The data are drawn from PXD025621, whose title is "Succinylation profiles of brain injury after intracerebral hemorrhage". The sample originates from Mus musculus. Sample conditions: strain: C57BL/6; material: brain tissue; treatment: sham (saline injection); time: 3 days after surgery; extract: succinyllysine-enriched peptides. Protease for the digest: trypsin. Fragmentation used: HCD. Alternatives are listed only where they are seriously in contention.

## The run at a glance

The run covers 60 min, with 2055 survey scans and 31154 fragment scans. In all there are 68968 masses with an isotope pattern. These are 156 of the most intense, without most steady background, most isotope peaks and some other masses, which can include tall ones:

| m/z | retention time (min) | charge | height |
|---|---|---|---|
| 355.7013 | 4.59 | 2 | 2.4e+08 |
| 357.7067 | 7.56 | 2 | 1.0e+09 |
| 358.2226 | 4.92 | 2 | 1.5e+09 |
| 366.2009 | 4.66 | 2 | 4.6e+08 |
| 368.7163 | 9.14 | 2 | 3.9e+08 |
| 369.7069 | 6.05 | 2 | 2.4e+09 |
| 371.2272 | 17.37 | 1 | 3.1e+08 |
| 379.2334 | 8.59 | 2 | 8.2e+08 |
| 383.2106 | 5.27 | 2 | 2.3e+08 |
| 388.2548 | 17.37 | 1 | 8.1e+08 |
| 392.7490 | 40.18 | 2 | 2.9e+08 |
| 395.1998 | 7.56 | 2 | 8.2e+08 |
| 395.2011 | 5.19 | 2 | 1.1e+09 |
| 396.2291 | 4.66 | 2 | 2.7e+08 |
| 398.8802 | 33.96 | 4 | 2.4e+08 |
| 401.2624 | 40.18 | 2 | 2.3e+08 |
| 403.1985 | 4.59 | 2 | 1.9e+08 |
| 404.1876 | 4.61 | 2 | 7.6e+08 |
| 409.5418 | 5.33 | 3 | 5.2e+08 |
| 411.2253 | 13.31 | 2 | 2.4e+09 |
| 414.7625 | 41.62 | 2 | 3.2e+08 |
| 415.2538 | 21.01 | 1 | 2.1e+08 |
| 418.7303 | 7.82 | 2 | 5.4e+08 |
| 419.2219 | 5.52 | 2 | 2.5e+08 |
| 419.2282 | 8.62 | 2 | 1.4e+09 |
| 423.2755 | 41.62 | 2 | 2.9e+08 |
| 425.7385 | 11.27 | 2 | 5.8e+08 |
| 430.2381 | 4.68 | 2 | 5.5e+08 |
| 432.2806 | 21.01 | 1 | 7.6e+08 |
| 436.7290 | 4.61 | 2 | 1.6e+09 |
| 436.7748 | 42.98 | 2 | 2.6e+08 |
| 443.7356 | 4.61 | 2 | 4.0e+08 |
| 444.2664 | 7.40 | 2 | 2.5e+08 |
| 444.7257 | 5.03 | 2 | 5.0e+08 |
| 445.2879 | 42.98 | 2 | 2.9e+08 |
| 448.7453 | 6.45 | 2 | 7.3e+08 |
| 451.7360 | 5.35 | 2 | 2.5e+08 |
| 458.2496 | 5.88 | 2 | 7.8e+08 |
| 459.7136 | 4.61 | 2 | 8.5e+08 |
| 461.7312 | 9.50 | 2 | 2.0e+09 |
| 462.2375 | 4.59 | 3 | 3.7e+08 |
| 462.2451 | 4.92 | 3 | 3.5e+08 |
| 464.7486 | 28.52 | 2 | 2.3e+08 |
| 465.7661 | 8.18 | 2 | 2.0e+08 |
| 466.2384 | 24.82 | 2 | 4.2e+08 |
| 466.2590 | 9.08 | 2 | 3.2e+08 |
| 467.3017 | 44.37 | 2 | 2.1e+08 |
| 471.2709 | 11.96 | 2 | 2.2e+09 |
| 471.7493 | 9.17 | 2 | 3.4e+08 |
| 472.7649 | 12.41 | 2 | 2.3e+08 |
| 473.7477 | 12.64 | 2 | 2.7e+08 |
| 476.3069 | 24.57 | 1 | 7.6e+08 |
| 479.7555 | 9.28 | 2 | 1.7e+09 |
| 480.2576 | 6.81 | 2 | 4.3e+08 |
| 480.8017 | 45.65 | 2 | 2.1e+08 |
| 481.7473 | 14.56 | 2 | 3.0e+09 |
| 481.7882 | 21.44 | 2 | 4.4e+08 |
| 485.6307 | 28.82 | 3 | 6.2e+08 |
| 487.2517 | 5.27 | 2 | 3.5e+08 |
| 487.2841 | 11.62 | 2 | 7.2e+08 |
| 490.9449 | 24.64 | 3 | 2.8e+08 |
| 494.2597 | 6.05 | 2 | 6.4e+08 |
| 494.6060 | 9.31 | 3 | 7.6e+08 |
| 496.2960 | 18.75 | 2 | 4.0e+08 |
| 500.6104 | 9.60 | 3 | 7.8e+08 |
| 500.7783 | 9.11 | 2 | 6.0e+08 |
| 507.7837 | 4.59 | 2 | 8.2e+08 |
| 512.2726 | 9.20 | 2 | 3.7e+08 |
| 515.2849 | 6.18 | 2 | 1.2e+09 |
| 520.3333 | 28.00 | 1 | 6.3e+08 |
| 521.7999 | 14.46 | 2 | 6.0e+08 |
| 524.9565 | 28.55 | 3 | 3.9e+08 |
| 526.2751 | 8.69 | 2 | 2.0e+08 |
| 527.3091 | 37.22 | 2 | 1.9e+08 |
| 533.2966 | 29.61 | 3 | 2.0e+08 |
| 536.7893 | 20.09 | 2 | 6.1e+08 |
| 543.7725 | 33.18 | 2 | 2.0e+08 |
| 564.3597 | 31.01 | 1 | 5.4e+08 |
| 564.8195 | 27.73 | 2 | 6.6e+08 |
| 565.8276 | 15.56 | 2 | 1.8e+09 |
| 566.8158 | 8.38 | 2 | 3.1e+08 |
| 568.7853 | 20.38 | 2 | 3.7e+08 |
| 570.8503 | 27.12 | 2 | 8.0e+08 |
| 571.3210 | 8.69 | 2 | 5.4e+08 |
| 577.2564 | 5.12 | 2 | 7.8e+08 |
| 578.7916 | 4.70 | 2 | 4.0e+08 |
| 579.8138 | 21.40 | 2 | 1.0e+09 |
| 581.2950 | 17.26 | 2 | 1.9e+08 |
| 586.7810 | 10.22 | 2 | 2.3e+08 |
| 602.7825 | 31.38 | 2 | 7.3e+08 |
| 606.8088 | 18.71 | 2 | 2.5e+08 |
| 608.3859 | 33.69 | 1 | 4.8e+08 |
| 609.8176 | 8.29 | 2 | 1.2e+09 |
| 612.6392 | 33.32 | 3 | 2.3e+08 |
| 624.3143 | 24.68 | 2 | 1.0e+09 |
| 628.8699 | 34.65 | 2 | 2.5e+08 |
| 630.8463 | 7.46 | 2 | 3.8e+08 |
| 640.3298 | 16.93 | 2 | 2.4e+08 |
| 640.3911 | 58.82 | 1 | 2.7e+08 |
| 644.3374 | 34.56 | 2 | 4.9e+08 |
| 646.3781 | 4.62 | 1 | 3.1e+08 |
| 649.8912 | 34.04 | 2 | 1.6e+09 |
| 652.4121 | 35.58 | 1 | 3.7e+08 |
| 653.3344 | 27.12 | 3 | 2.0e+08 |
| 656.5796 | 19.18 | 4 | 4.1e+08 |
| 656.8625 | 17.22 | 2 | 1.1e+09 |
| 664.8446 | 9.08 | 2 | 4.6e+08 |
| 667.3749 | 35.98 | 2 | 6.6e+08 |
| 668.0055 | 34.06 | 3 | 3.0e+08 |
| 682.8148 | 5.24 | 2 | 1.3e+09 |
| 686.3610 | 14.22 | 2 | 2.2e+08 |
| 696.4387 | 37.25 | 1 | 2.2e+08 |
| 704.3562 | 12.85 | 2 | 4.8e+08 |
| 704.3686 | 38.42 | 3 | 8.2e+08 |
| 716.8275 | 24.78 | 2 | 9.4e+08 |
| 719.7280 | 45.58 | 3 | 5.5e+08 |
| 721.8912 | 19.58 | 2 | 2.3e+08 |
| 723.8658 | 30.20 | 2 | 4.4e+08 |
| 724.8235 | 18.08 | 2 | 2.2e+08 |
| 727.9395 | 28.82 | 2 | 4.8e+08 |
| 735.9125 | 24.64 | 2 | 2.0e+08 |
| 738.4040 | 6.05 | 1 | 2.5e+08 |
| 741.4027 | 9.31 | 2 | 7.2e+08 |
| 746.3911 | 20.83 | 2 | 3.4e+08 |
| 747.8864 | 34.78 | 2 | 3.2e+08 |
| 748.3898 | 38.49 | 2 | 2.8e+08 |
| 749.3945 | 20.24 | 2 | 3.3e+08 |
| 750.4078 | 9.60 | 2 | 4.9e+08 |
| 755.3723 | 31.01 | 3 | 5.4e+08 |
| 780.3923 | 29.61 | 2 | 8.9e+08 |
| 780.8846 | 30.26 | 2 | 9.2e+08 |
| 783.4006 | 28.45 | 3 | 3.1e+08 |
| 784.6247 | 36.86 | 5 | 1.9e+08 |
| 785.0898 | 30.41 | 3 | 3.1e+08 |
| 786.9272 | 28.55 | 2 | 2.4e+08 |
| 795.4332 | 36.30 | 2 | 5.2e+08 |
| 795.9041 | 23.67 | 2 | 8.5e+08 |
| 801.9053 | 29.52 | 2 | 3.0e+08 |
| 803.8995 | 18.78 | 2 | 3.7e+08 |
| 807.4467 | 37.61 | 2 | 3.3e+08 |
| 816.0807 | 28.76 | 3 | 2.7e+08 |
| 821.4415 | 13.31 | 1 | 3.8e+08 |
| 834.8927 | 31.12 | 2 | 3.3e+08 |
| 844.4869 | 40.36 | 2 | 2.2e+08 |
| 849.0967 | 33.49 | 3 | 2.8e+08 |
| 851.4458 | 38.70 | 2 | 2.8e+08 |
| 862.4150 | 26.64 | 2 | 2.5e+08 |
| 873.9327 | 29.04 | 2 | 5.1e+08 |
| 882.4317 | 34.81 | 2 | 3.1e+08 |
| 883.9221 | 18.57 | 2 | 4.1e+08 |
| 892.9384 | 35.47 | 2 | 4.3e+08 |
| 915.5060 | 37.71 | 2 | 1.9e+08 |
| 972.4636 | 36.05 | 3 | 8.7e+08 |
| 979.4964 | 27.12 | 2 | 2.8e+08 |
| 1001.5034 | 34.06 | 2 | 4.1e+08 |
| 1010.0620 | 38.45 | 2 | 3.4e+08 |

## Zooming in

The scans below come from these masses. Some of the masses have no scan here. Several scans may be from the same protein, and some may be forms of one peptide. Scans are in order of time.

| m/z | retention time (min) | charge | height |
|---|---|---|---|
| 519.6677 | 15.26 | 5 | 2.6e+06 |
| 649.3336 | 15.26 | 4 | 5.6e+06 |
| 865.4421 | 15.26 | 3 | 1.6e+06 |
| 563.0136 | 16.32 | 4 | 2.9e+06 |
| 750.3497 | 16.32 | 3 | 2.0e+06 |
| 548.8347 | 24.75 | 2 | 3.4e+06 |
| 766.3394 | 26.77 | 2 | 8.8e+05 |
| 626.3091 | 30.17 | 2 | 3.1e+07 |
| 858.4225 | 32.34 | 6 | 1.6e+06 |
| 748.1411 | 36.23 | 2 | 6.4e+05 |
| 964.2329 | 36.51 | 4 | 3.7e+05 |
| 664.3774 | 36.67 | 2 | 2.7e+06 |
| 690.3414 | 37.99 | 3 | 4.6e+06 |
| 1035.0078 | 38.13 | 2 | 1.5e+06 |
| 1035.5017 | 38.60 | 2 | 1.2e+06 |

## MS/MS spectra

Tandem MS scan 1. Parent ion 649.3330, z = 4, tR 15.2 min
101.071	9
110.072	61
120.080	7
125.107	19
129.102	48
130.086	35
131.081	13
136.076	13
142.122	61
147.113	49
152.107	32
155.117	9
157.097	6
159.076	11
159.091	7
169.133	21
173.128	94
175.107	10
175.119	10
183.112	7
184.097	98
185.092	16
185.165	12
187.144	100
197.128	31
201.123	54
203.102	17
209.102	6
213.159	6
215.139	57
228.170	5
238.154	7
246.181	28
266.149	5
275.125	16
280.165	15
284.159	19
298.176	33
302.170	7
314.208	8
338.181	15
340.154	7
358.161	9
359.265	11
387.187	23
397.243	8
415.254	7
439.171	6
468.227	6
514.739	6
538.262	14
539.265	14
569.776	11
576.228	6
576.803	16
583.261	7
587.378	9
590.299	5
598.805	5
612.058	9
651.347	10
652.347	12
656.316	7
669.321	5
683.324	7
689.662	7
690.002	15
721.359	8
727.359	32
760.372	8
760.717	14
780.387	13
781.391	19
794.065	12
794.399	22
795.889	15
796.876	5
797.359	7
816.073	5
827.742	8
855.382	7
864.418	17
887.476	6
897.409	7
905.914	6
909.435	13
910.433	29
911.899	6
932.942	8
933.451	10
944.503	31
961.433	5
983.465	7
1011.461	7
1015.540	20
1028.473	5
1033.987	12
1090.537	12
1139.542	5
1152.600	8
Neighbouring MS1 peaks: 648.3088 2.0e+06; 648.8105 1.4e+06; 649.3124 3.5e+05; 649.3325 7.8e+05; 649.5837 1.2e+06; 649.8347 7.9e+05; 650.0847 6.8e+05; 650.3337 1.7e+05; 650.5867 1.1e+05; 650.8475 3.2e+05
Matched peaks: 110.072 immonium H, 129.102 y1-H2O, 130.086 y1-NH3, 147.113 y1, 159.091 immonium W, 187.144 a2, 197.128 b2-H2O, 215.139 b2, 228.170 y2-H2O, 246.181 y2, 284.159 int TTV-H2O, 298.176 b3-H2O, 302.170 int TTV, 314.208 int TVL, 359.265 y3, 397.243 b4-H2O, 415.254 b4, 439.171 int HWD, 576.228 int HHWD, 576.803 y10²⁺, 587.378 y4, 689.662 y17³⁺, 690.002 y17³⁺ M+1, 727.359 y12²⁺, 760.372 y19³⁺, 781.391 b13-H2O²⁺, 794.065 y20³⁺, 794.399 y20³⁺ M+1, 795.889 y13²⁺, 827.742 y21³⁺, 864.418 y14²⁺, 887.476 y7, 932.942 y15²⁺, 933.451 y15²⁺ M+1, 944.503 y8, 983.465 y16²⁺, 1015.540 y9, 1033.987 y17²⁺, 1090.537 y18²⁺, 1152.600 y10
Ranking:
* LTTVLTTHHHWDHAGGNEK(+100.02)LVK	99%
From: Hydroxyacylglutathione hydrolase, mitochondrial (Hagh, Q99KB8)

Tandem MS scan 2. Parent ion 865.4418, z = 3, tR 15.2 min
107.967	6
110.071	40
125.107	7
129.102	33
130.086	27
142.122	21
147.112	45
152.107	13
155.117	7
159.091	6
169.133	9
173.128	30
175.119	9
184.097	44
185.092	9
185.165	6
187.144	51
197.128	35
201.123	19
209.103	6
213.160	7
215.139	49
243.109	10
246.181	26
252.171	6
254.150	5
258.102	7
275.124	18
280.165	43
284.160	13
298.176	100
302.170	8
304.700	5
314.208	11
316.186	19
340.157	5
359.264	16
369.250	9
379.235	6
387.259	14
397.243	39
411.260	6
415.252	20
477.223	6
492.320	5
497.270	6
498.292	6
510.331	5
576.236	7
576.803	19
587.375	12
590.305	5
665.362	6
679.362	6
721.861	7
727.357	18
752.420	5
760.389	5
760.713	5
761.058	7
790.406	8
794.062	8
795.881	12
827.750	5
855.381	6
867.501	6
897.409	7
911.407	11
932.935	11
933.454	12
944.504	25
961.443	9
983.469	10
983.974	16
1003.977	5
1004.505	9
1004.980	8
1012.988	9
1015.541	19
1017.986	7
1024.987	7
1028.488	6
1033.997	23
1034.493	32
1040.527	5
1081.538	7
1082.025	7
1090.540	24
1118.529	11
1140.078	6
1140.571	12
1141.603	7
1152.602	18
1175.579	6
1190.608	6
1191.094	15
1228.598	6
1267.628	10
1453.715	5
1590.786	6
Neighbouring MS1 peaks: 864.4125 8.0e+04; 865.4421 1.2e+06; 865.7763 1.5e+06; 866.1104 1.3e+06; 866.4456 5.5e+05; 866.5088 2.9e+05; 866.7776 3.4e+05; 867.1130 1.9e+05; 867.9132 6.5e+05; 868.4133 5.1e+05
Same neutral mass as scan 1, in a different charge state and at about the same time. Shared peaks include scan 1's y12²⁺, y13²⁺, y15²⁺, y16²⁺, y17²⁺, y18²⁺, y20³⁺ and y21³⁺.
Matched peaks: 110.071 immonium H, 129.102 y1-H2O, 130.086 y1-NH3, 147.112 y1, 159.091 immonium W, 173.128 int TV-CO, 185.165 int VL-CO, 187.144 a2, 197.128 b2-H2O, 201.123 int TV, 209.103 int HA, 213.160 int VL, 215.139 b2, 246.181 y2, 275.124 int HH, 284.160 int TTV-H2O, 298.176 b3-H2O, 302.170 int TTV, 314.208 int TVL, 316.186 b3, 359.264 y3, 387.259 a4, 397.243 b4-H2O, 415.252 b4, 477.223 int TTHH, 510.331 b5-H2O, 576.803 y10²⁺, 587.375 y4, 721.861 b12²⁺, 727.357 y12²⁺, 794.062 y20³⁺, 795.881 y13²⁺, 827.750 y21³⁺, 867.501 b8, 932.935 y15²⁺, 944.504 y8, 983.469 y16²⁺, 983.974 y16²⁺ M+1, 1015.541 y9, 1024.987 y17-H2O²⁺, 1033.997 y17²⁺, 1034.493 y17²⁺ M+1, 1081.538 y18-H2O²⁺, 1082.025 y18-NH3²⁺, 1090.540 y18²⁺, 1118.529 b19²⁺, 1140.078 y19²⁺, 1140.571 y19²⁺ M+1, 1141.603 b10, 1152.602 y10, 1267.628 y11, 1453.715 y12
Ranking:
* LTTVLTTHHHWDHAGGNEK(+100.02)LVK	99%
From: Hydroxyacylglutathione hydrolase, mitochondrial (Hagh, Q99KB8)

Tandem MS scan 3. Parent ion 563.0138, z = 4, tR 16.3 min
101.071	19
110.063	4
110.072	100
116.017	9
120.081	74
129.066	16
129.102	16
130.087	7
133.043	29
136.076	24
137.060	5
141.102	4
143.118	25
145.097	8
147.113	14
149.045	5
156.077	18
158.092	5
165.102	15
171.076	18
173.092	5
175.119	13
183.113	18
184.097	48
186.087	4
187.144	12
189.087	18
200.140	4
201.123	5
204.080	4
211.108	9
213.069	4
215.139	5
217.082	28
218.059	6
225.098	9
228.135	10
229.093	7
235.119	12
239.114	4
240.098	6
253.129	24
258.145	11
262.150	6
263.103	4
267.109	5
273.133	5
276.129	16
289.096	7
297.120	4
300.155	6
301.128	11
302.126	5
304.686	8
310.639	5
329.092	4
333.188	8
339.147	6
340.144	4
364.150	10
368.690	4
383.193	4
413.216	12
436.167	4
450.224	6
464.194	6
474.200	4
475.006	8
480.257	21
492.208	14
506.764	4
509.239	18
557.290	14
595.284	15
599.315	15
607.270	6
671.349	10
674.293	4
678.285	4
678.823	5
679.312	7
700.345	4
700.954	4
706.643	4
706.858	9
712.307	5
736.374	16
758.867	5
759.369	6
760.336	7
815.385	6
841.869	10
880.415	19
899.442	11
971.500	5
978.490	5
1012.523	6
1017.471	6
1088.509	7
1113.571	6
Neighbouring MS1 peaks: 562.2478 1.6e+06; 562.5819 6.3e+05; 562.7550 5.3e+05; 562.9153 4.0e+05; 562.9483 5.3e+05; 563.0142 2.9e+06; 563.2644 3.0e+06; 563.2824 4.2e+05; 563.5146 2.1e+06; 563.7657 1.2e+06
Matched peaks: 101.071 immonium Q, 110.072 immonium H, 120.081 immonium F, 129.102 y1-H2O, 130.087 y1-NH3, 133.043 immonium C(cam), 136.076 immonium Y, 147.113 y1, 189.087 a2, 217.082 b2, 258.145 y2-H2O, 289.096 int GC(+57.02)A, 300.155 y5²⁺, 364.150 b3, 368.690 y6²⁺, 413.216 y3, 450.224 y7²⁺, 474.200 b4-H2O, 492.208 b4, 506.764 y8²⁺, 557.290 y9²⁺, 599.315 y5, 671.349 y10²⁺, 706.858 y11²⁺, 736.374 y6, 815.385 y13²⁺, 899.442 y7, 1012.523 y8, 1113.571 y9
Ranking:
* TDFQQGC(+57.02)AK(+100.02)TLYHSVHEK	99%
From: Persulfide dioxygenase ETHE1, mitochondrial (Ethe1, Q9DCM0)

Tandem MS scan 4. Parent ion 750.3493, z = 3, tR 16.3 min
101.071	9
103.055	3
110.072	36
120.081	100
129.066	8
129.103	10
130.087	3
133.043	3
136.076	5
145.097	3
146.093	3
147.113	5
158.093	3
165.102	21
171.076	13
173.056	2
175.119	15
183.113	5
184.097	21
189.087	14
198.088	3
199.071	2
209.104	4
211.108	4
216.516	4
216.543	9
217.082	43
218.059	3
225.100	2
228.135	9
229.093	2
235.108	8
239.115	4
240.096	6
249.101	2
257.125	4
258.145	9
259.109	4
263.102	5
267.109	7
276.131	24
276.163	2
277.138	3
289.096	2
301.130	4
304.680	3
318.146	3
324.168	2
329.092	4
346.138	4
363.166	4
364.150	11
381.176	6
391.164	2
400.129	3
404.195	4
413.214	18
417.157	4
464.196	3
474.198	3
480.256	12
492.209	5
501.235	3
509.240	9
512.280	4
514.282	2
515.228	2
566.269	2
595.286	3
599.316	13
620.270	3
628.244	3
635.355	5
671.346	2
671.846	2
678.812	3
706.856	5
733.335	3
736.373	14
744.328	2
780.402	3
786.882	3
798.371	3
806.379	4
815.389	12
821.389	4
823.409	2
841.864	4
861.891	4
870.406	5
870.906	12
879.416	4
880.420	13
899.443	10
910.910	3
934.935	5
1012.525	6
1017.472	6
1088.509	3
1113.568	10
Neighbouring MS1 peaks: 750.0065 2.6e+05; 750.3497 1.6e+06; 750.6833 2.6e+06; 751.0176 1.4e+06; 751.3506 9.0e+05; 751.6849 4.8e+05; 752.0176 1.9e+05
The same neutral mass as scan 3, in a different charge state and at about the same time. Shared peaks include that scan's y5, y6, y7, y8, y9, y10²⁺, y11²⁺ and y13²⁺.
Matched peaks: 101.071 immonium Q, 110.072 immonium H, 120.081 immonium F, 129.103 y1-H2O, 130.087 y1-NH3, 133.043 immonium C(cam), 136.076 immonium Y, 147.113 y1, 189.087 a2, 199.071 b2-H2O, 217.082 b2, 218.059 int GC(+57.02), 225.100 int HS, 235.108 int DF-CO, 239.115 int HE-CO, 249.101 int HE-H2O, 257.125 int QQ, 258.145 y2-H2O, 263.102 int DF, 267.109 int HE, 289.096 int GC(+57.02)A, 301.130 int YH, 324.168 int HSV, 346.138 b3-H2O, 364.150 b3, 391.164 int DFQ, 404.195 int FQQ, 413.214 y3, 417.157 int QGC(+57.02)A, 474.198 b4-H2O, 492.209 b4, 512.280 y4, 599.316 y5, 620.270 b5, 671.346 y10²⁺, 671.846 y10²⁺ M+1, 706.856 y11²⁺, 736.373 y6, 786.882 y12²⁺, 806.379 y13-H2O²⁺, 815.389 y13²⁺, 870.406 y14-H2O²⁺, 870.906 y14-NH3²⁺, 879.416 y14²⁺, 899.443 y7, 934.935 y15-NH3²⁺, 1012.525 y8, 1113.568 y9
Ranking:
* TDFQQGC(+57.02)AK(+100.02)TLYHSVHEK	99%
From: Persulfide dioxygenase ETHE1, mitochondrial (Ethe1, Q9DCM0)

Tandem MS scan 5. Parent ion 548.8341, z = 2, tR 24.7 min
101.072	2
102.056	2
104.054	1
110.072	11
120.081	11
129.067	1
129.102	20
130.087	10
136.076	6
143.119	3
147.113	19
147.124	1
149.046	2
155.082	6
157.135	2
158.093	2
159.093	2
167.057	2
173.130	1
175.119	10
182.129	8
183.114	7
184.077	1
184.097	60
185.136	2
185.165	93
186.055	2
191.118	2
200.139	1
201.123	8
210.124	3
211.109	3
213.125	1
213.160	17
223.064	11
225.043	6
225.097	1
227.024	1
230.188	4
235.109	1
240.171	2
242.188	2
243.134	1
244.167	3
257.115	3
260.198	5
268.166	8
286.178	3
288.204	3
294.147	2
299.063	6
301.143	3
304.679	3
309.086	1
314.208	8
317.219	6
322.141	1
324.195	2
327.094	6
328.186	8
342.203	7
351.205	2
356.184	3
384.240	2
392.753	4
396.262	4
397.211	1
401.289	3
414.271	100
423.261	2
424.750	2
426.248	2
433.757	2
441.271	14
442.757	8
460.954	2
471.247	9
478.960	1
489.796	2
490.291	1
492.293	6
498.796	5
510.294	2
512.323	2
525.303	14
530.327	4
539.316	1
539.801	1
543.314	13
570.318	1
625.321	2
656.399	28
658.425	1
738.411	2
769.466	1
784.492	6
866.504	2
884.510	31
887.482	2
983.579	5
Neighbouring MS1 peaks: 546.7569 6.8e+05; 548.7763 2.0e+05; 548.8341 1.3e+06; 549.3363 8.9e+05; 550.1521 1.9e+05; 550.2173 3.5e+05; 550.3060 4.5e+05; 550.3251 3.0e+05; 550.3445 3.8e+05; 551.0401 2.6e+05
Matched peaks: 102.056 immonium E, 129.102 y1-H2O, 130.087 y1-NH3, 147.113 y1, 155.082 int PG, 185.165 a2, 213.160 b2, 242.188 y2-H2O, 243.134 int LE, 260.198 y2, 268.166 int PGL, 317.219 y3, 328.186 int VK(+100.02), 342.203 b5²⁺, 396.262 y4-H2O, 397.211 int LEPG, 414.271 y4, 423.261 b3-H2O, 433.757 y7-H2O²⁺, 441.271 b3, 442.757 y7²⁺, 471.247 int K(+100.02)LE, 492.293 y8²⁺, 525.303 y5-H2O, 543.314 y5, 570.318 int VK(+100.02)LE, 656.399 y6, 866.504 y7-H2O, 884.510 y7, 983.579 y8
Ranking:
* LVK(+100.02)LEPGLK	99%
From: Hydroxyacylglutathione hydrolase, mitochondrial (Hagh, Q99KB8)

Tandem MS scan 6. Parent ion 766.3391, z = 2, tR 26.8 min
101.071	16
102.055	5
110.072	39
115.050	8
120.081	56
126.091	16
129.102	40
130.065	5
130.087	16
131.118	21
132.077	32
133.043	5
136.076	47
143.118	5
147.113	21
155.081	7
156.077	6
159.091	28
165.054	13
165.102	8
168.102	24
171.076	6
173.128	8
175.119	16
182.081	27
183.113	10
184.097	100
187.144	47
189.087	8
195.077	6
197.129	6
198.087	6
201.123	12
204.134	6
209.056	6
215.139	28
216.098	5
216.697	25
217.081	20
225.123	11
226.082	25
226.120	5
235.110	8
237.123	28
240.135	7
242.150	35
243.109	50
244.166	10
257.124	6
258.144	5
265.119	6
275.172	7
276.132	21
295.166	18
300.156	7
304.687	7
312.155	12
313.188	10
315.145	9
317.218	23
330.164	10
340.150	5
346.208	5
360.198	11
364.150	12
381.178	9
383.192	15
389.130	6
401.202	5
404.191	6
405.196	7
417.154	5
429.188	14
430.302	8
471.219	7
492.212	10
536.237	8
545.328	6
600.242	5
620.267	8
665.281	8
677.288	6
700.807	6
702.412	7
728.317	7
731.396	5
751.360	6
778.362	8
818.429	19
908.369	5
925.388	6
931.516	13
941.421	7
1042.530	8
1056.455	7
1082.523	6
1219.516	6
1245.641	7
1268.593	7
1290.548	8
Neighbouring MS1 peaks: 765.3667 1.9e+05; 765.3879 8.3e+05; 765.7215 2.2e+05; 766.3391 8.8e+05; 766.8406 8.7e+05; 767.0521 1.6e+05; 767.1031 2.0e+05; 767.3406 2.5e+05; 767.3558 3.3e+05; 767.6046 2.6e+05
Against scan 4, the neutral mass is about 717.36 Da lighter. The peaks in common include that scan's b2, b3, b4 and b5. Shifted by that mass: that scan's y7 to 182.081 (y1 here), y8 to 295.166 (y2 here).
Matched peaks: 101.071 immonium Q, 120.081 immonium F, 133.043 immonium C(cam), 136.076 immonium Y, 182.081 y1, 189.087 a2, 217.081 b2, 295.166 y2, 364.150 b3, 492.212 b4, 620.267 b5, 677.288 b6, 1219.516 b10-H2O
Ranking:
* TDFQQGC(+57.02)AK(+100.02)TLY	75%
* anything else	25%
From: Persulfide dioxygenase ETHE1, mitochondrial (Ethe1, Q9DCM0), if the peptide is right

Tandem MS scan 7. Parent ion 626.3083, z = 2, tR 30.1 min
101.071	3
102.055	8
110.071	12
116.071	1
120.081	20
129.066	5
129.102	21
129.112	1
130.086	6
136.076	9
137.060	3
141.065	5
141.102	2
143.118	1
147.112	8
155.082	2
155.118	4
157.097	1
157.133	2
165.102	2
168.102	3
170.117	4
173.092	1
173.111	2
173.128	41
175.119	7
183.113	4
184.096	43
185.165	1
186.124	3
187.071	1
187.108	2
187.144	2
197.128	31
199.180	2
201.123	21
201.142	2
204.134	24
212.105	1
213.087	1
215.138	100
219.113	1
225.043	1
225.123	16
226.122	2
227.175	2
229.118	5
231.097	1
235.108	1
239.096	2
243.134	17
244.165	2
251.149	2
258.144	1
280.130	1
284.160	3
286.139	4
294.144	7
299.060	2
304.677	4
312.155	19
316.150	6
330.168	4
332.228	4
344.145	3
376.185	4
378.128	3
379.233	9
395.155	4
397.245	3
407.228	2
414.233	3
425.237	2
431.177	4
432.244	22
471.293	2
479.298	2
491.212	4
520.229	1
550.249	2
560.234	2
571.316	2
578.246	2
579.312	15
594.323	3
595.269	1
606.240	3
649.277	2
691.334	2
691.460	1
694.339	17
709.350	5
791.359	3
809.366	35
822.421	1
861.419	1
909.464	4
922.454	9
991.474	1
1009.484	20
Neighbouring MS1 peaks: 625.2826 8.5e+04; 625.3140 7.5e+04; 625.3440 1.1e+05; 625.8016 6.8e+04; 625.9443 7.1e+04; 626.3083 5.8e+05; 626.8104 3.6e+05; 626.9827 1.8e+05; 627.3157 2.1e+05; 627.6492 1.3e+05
Matched peaks: 102.055 a1, 120.081 immonium F, 129.102 y1-H2O, 130.086 y1-NH3, 147.112 y1, 173.128 int LS-CO, 183.113 int LS-H2O, 186.124 y2-H2O, 187.108 y2-NH3, 201.123 int LS, 204.134 y2, 215.138 a2, 225.123 b2-H2O, 229.118 int LD, 243.134 b2, 258.144 int K(+100.02)G-CO, 286.139 int K(+100.02)G, 312.155 b3-H2O, 316.150 int SLD, 330.168 b3, 344.145 int LDD, 376.185 int FK(+100.02), 378.128 int DDF, 414.233 y3-H2O, 425.237 b4-H2O, 431.177 int SLDD, 432.244 y3, 491.212 int DFK(+100.02), 579.312 y4, 606.240 int DDFK(+100.02), 694.339 y5, 791.359 y6-H2O, 809.366 y6, 922.454 y7, 991.474 y8-H2O, 1009.484 y8
Ranking:
* ELSLDDFK(+100.02)GK	99%
From: Thioredoxin-dependent peroxide reductase, mitochondrial (Prdx3, P20108)

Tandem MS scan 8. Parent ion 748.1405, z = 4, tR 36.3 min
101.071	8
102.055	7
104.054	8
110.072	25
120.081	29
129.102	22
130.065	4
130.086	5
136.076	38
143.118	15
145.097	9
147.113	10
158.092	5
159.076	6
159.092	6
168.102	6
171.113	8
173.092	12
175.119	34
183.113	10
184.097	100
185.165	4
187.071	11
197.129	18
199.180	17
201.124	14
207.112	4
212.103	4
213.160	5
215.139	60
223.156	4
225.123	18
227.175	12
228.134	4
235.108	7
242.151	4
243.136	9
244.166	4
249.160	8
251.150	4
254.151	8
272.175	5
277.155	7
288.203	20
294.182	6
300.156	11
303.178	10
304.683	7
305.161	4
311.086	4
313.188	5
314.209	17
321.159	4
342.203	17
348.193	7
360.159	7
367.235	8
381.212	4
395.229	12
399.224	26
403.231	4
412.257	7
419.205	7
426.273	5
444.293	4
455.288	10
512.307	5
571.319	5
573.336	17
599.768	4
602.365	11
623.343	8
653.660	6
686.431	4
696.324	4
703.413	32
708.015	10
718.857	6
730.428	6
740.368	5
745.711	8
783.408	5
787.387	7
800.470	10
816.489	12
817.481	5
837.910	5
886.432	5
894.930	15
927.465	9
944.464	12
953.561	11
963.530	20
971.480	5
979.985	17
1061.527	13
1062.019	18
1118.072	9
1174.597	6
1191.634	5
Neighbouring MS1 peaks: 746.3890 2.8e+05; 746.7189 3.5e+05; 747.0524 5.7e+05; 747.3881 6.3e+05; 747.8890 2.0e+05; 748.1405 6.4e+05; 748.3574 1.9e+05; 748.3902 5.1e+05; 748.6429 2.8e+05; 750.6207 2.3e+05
Matched peaks: 102.055 a1, 110.072 immonium H, 136.076 immonium Y, 158.092 y1-NH3, 175.119 y1, 215.139 a2, 225.123 b2-H2O, 243.136 b2, 288.203 y2, 300.156 b3, 348.193 int LYA, 395.229 b4-H2O, 399.224 int GLK(+100.02), 444.293 y4, 455.288 int LK(+100.02)L, 512.307 int LGLK(+100.02), 602.365 y6, 623.343 b5-H2O, 653.660 y18³⁺, 703.413 y7, 708.015 y19³⁺, 718.857 y13²⁺, 745.711 y20³⁺, 783.408 y21³⁺, 787.387 y14²⁺, 816.489 y8, 837.910 y15²⁺, 886.432 y16-NH3²⁺, 894.930 y16²⁺, 944.464 y17²⁺, 953.561 y9, 971.480 y18-NH3²⁺, 979.985 y18²⁺, 1061.527 y19²⁺, 1062.019 y19²⁺ M+1, 1118.072 y20²⁺, 1174.597 y21²⁺
Ranking:
* ELGLK(+100.02)LLYAVNTHC(+57.02)HADHITGTGVLR isolated at M+1	90%
From: Persulfide dioxygenase ETHE1, mitochondrial (Ethe1, Q9DCM0)

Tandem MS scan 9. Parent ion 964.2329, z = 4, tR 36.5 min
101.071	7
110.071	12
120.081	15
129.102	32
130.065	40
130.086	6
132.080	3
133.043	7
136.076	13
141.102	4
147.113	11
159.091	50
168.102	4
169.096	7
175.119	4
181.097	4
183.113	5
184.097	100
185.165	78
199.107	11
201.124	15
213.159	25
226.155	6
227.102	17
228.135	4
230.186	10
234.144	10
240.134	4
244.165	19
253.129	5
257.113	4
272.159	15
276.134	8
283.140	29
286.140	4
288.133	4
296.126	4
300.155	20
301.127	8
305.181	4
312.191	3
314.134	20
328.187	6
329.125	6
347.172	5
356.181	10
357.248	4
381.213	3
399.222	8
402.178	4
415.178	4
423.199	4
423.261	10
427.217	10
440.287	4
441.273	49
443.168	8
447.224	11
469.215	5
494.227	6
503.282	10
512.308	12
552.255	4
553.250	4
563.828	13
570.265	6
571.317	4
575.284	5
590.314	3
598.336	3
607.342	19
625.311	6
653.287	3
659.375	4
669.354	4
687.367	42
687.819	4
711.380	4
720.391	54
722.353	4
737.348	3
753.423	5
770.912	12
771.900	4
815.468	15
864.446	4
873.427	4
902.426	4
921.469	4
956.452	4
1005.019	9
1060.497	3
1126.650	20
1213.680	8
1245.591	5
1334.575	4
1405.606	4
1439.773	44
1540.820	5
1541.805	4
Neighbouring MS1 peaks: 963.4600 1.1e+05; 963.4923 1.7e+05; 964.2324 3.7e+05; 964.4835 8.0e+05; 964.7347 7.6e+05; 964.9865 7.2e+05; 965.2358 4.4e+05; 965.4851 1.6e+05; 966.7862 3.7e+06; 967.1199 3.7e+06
Matched peaks: 101.071 immonium Q, 110.071 immonium H, 120.081 immonium F, 129.102 y1-H2O, 130.086 y1-NH3, 133.043 immonium C(cam), 141.102 int PA-CO, 147.113 y1, 159.091 immonium W, 169.096 int PA, 181.097 int TP-H2O, 185.165 a2, 199.107 int TP, 213.159 b2, 226.155 int KP, 227.102 int PE, 234.144 y2, 272.159 int K(+100.02)A-CO, 276.134 int FQ, 283.140 int PAN, 286.140 int GEV, 288.133 int WT, 296.126 int PES-H2O, 300.155 int K(+100.02)A, 301.127 int NW, 305.181 y3, 312.191 int PTI, 314.134 int PES, 328.187 int VK(+100.02), 329.125 int C(+57.02)PA, 347.172 int AFQ, 399.222 int VK(+100.02)A, 402.178 int NWT, 423.199 int FQF, 423.261 b3-H2O, 440.287 int PTIK, 441.273 b3, 443.168 int C(+57.02)PAN, 447.224 int K(+100.02)AF, 469.215 int PANW, 503.282 y5, 512.308 b4, 563.828 y11²⁺, 570.265 int PANWT, 575.284 int K(+100.02)AFQ, 590.314 y6, 598.336 y12-H2O²⁺, 607.342 y12²⁺, 659.375 b5, 669.354 y7-H2O, 687.367 y7, 711.380 y14-H2O²⁺, 720.391 y14²⁺, 770.912 y15²⁺, 815.468 y8, 1005.019 y19²⁺, 1126.650 y11, 1213.680 y12, 1439.773 y14, 1540.820 y15
Ranking:
* LVK(+100.02)AFQFVETHGEVC(+57.02)PANWTPESPTIKPSPTASK	90%
From: Thioredoxin-dependent peroxide reductase, mitochondrial (Prdx3, P20108)

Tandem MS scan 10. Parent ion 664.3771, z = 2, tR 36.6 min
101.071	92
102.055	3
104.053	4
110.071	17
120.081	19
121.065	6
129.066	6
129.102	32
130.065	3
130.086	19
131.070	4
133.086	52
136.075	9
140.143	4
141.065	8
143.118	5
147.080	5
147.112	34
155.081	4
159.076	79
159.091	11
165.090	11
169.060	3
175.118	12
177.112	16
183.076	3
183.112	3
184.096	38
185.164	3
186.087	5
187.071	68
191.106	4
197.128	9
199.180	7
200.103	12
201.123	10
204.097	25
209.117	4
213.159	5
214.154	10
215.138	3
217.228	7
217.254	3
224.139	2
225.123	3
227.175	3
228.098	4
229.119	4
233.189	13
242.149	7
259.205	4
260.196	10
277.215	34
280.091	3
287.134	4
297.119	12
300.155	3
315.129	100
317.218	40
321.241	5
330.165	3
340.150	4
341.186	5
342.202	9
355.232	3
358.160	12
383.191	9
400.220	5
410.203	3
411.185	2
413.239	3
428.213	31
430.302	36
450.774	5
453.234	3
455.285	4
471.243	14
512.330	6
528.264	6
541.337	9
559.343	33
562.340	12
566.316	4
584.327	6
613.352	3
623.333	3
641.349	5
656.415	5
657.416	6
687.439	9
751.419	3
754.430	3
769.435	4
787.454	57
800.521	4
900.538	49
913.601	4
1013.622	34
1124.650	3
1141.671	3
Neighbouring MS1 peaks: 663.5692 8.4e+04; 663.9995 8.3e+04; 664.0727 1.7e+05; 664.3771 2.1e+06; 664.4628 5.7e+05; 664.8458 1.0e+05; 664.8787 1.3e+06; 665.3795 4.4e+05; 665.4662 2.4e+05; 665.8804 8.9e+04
Matched peaks: 101.071 immonium Q, 102.055 immonium E, 129.102 y1-H2O, 130.086 y1-NH3, 147.112 y1, 159.076 a2, 169.060 b2-H2O, 187.071 b2, 199.180 int LI-CO, 200.103 int AQ, 214.154 int QL-CO, 227.175 int LI, 242.149 int QL, 260.196 y2, 287.134 a3, 297.119 b3-H2O, 300.155 int ELG, 315.129 b3, 317.218 y3, 330.165 int K(+100.02)E-CO, 340.150 int K(+100.02)E-H2O, 342.202 int IK(+100.02), 355.232 int QLI, 358.160 int K(+100.02)E, 400.220 a4, 410.203 b4-H2O, 411.185 b4-NH3, 413.239 int ELGL, 428.213 b4, 430.302 y4, 450.774 y7²⁺, 453.234 int IK(+100.02)E-H2O, 455.285 int LIK(+100.02), 471.243 int IK(+100.02)E, 528.264 int K(+100.02)ELG, 541.337 y5-H2O, 559.343 y5, 562.340 y9-H2O²⁺, 584.327 int LIK(+100.02)E, 787.454 y6, 900.538 y7, 1013.622 y8, 1124.650 y9-NH3, 1141.671 y9
Ranking:
* DAQLIK(+100.02)ELGLK	99%
From: Persulfide dioxygenase ETHE1, mitochondrial (Ethe1, Q9DCM0)

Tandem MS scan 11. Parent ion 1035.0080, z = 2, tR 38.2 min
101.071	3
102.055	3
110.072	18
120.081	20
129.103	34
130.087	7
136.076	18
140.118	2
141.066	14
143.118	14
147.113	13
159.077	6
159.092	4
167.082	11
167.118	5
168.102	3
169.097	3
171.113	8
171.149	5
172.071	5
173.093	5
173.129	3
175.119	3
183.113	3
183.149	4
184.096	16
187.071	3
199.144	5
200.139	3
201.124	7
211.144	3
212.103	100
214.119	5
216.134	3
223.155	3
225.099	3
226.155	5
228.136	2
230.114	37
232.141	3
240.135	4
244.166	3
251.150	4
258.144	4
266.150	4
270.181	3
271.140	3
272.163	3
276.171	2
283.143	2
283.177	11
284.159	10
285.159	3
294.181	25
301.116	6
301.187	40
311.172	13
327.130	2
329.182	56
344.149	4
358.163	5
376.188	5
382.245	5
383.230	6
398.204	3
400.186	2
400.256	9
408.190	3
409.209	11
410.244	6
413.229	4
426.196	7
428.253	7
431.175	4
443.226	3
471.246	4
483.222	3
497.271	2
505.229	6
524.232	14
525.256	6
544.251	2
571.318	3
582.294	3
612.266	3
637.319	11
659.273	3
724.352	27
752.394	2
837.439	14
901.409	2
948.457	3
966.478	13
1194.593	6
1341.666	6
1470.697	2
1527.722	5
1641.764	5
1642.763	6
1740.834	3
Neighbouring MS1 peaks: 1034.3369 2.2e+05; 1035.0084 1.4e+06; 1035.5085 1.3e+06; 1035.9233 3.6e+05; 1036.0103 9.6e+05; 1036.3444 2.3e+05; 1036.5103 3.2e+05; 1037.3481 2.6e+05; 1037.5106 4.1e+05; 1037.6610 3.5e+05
Matched peaks: 102.055 immonium E, 120.081 immonium F, 129.103 y1-H2O, 130.087 y1-NH3, 141.066 b2-H2O, 143.118 int AV-CO, 147.113 y1, 159.077 b2, 171.113 int AV, 171.149 int VV-CO, 172.071 int NG, 173.093 int TA, 173.129 int LS-CO, 183.113 int LS-H2O, 187.071 int GE, 199.144 int VV, 201.124 int LS, 212.103 b3-H2O, 214.119 int VN, 230.114 b3, 270.181 int AVV, 271.140 int VNG, 272.163 int TAV, 276.171 y2-H2O, 294.181 y2, 301.116 int NGE, 301.187 a4, 311.172 b4-H2O, 329.182 b4, 358.163 int K(+100.02)E, 376.188 int FK(+100.02), 400.186 int VNGE, 400.256 a5, 409.209 y3, 410.244 b5-H2O, 428.253 b5, 431.175 int SLDD, 471.246 int K(+100.02)EL, 505.229 int EFK(+100.02), 524.232 y4, 582.294 b7-NH3, 637.319 y5, 724.352 y6, 837.439 y7, 966.478 y8, 1194.593 y9, 1341.666 y10, 1470.697 y11, 1527.722 y12, 1641.764 y13, 1642.763 y13 M+1, 1740.834 y14
Ranking:
* GTAVVNGEFK(+100.02)ELSLDDFK	99%
From: Thioredoxin-dependent peroxide reductase, mitochondrial (Prdx3, P20108)

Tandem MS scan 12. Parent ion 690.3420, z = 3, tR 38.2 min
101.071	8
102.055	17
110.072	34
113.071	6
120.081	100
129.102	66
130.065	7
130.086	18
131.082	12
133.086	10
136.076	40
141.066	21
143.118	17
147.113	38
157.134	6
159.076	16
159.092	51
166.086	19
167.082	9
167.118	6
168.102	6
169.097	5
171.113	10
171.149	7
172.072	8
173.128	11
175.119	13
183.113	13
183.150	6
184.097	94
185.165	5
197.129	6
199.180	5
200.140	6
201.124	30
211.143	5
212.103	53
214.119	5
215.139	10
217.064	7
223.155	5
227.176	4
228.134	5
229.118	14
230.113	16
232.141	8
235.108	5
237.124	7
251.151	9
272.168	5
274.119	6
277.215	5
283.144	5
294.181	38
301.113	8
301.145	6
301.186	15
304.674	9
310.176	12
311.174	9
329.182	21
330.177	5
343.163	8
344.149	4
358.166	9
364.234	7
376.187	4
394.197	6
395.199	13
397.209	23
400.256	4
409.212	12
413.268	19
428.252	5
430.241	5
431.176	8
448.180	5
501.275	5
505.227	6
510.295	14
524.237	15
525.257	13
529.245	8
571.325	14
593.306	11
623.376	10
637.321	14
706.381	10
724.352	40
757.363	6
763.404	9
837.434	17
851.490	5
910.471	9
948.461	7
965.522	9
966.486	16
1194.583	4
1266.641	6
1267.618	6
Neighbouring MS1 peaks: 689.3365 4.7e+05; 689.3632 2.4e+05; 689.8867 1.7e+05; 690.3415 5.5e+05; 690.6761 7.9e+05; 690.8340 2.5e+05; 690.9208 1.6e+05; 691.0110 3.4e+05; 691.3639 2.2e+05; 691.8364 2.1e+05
The same neutral mass as scan 11, at another charge and at about the same time. The peaks in common include that scan's y2, y3, y4, y5, y6, y7, y8 and y9.
Matched peaks: 102.055 immonium E, 120.081 immonium F, 129.102 y1-H2O, 130.086 y1-NH3, 131.082 a2, 141.066 b2-H2O, 147.113 y1, 159.076 b2, 212.103 b3-H2O, 230.113 b3, 294.181 y2, 301.113 int NGE, 301.186 a4, 311.174 b4-H2O, 329.182 b4, 344.149 int LDD, 400.256 a5, 409.212 y3, 428.252 b5, 431.176 int SLDD, 448.180 int NGEF, 505.227 int EFK(+100.02), 524.237 y4, 637.321 y5, 724.352 y6, 837.434 y7, 948.461 y8-H2O, 966.486 y8, 1194.583 y9
Ranking:
* GTAVVNGEFK(+100.02)ELSLDDFK	99%
From: Thioredoxin-dependent peroxide reductase, mitochondrial (Prdx3, P20108)

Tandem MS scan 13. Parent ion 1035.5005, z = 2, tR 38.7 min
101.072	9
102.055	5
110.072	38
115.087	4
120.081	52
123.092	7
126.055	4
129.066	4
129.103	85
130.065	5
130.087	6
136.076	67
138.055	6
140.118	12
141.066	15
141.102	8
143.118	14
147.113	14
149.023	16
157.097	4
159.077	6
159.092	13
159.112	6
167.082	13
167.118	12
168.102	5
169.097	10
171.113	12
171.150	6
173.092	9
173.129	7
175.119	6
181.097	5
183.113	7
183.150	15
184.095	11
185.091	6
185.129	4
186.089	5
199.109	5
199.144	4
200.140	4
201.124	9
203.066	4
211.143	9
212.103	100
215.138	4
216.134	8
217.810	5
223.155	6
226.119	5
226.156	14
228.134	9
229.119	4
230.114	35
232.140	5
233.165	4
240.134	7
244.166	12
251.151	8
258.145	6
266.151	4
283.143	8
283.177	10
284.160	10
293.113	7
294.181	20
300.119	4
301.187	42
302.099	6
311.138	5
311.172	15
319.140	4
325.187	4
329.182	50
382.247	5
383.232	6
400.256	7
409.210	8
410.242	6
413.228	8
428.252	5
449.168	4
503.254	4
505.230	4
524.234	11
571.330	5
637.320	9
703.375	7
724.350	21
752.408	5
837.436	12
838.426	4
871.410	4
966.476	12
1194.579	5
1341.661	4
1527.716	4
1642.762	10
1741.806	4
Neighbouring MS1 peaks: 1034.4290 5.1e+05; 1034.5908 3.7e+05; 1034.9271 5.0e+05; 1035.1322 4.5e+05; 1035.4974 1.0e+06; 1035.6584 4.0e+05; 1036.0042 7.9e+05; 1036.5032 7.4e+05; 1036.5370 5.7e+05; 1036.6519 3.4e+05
Compared with scan 12, the neutral mass is about 0.98 Da heavier. Shared peaks include that scan's y2, y3, y4, y5, y6, y7, y8 and y9.
Matched peaks: 102.055 immonium E, 120.081 immonium F, 129.103 y1-H2O, 130.087 y1-NH3, 141.066 b2-H2O, 147.113 y1, 159.077 b2, 212.103 b3-H2O, 230.114 b3, 294.181 y2, 301.187 a4, 302.099 int N(+0.98)GE, 311.172 b4-H2O, 329.182 b4, 400.256 a5, 409.210 y3, 410.242 b5-H2O, 428.252 b5, 449.168 int N(+0.98)GEF, 505.230 int EFK(+100.02), 524.234 y4, 637.320 y5, 724.350 y6, 837.436 y7, 871.410 y14²⁺, 966.476 y8, 1194.579 y9, 1341.661 y10, 1527.716 y12, 1642.762 y13, 1741.806 y14
Ranking:
* GTAVVN(+0.98)GEFK(+100.02)ELSLDDFK	90%
From: Thioredoxin-dependent peroxide reductase, mitochondrial (Prdx3, P20108)

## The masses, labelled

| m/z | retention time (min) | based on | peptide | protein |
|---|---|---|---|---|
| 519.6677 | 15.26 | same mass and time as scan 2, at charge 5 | LTTVLTTHHHWDHAGGNEK(+100.02)LVK | Hagh |
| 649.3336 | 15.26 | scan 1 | LTTVLTTHHHWDHAGGNEK(+100.02)LVK | Hagh |
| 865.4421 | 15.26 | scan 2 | LTTVLTTHHHWDHAGGNEK(+100.02)LVK | Hagh |
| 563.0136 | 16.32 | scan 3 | TDFQQGC(+57.02)AK(+100.02)TLYHSVHEK | Ethe1 |
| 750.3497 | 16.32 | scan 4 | TDFQQGC(+57.02)AK(+100.02)TLYHSVHEK | Ethe1 |
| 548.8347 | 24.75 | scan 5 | LVK(+100.02)LEPGLK | Hagh |
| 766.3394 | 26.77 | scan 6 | TDFQQGC(+57.02)AK(+100.02)TLY (uncertain) | Ethe1, if the peptide is right |
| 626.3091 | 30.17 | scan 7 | ELSLDDFK(+100.02)GK | Prdx3 |
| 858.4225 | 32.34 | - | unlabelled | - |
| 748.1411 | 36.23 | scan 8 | ELGLK(+100.02)LLYAVNTHC(+57.02)HADHITGTGVLR isolated at M+1 | Ethe1 |
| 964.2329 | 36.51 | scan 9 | LVK(+100.02)AFQFVETHGEVC(+57.02)PANWTPESPTIKPSPTASK | Prdx3 |
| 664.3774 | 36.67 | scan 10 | DAQLIK(+100.02)ELGLK | Ethe1 |
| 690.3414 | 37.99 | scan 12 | GTAVVNGEFK(+100.02)ELSLDDFK | Prdx3 |
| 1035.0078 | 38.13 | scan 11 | GTAVVNGEFK(+100.02)ELSLDDFK | Prdx3 |
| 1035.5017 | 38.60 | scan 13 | GTAVVN(+0.98)GEFK(+100.02)ELSLDDFK | Prdx3 |

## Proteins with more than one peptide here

- Scans 1, 2 and 5: 2 peptides of Hydroxyacylglutathione hydrolase, mitochondrial (Hagh, Q99KB8). These scans cover residues 96-123 of its 309 residues.
- Scans 3, 4, 8 and 10: 3 peptides of Persulfide dioxygenase ETHE1, mitochondrial (Ethe1, Q9DCM0). These scans cover residues 61-92 and 164-181 of its 254 residues. Scan 6 may belong here too.
- Scans 7, 9, 11, 12 and 13: 3 peptides of Thioredoxin-dependent peroxide reductase, mitochondrial (Prdx3, P20108). These scans cover residues 75-94 and 216-249 of its 257 residues.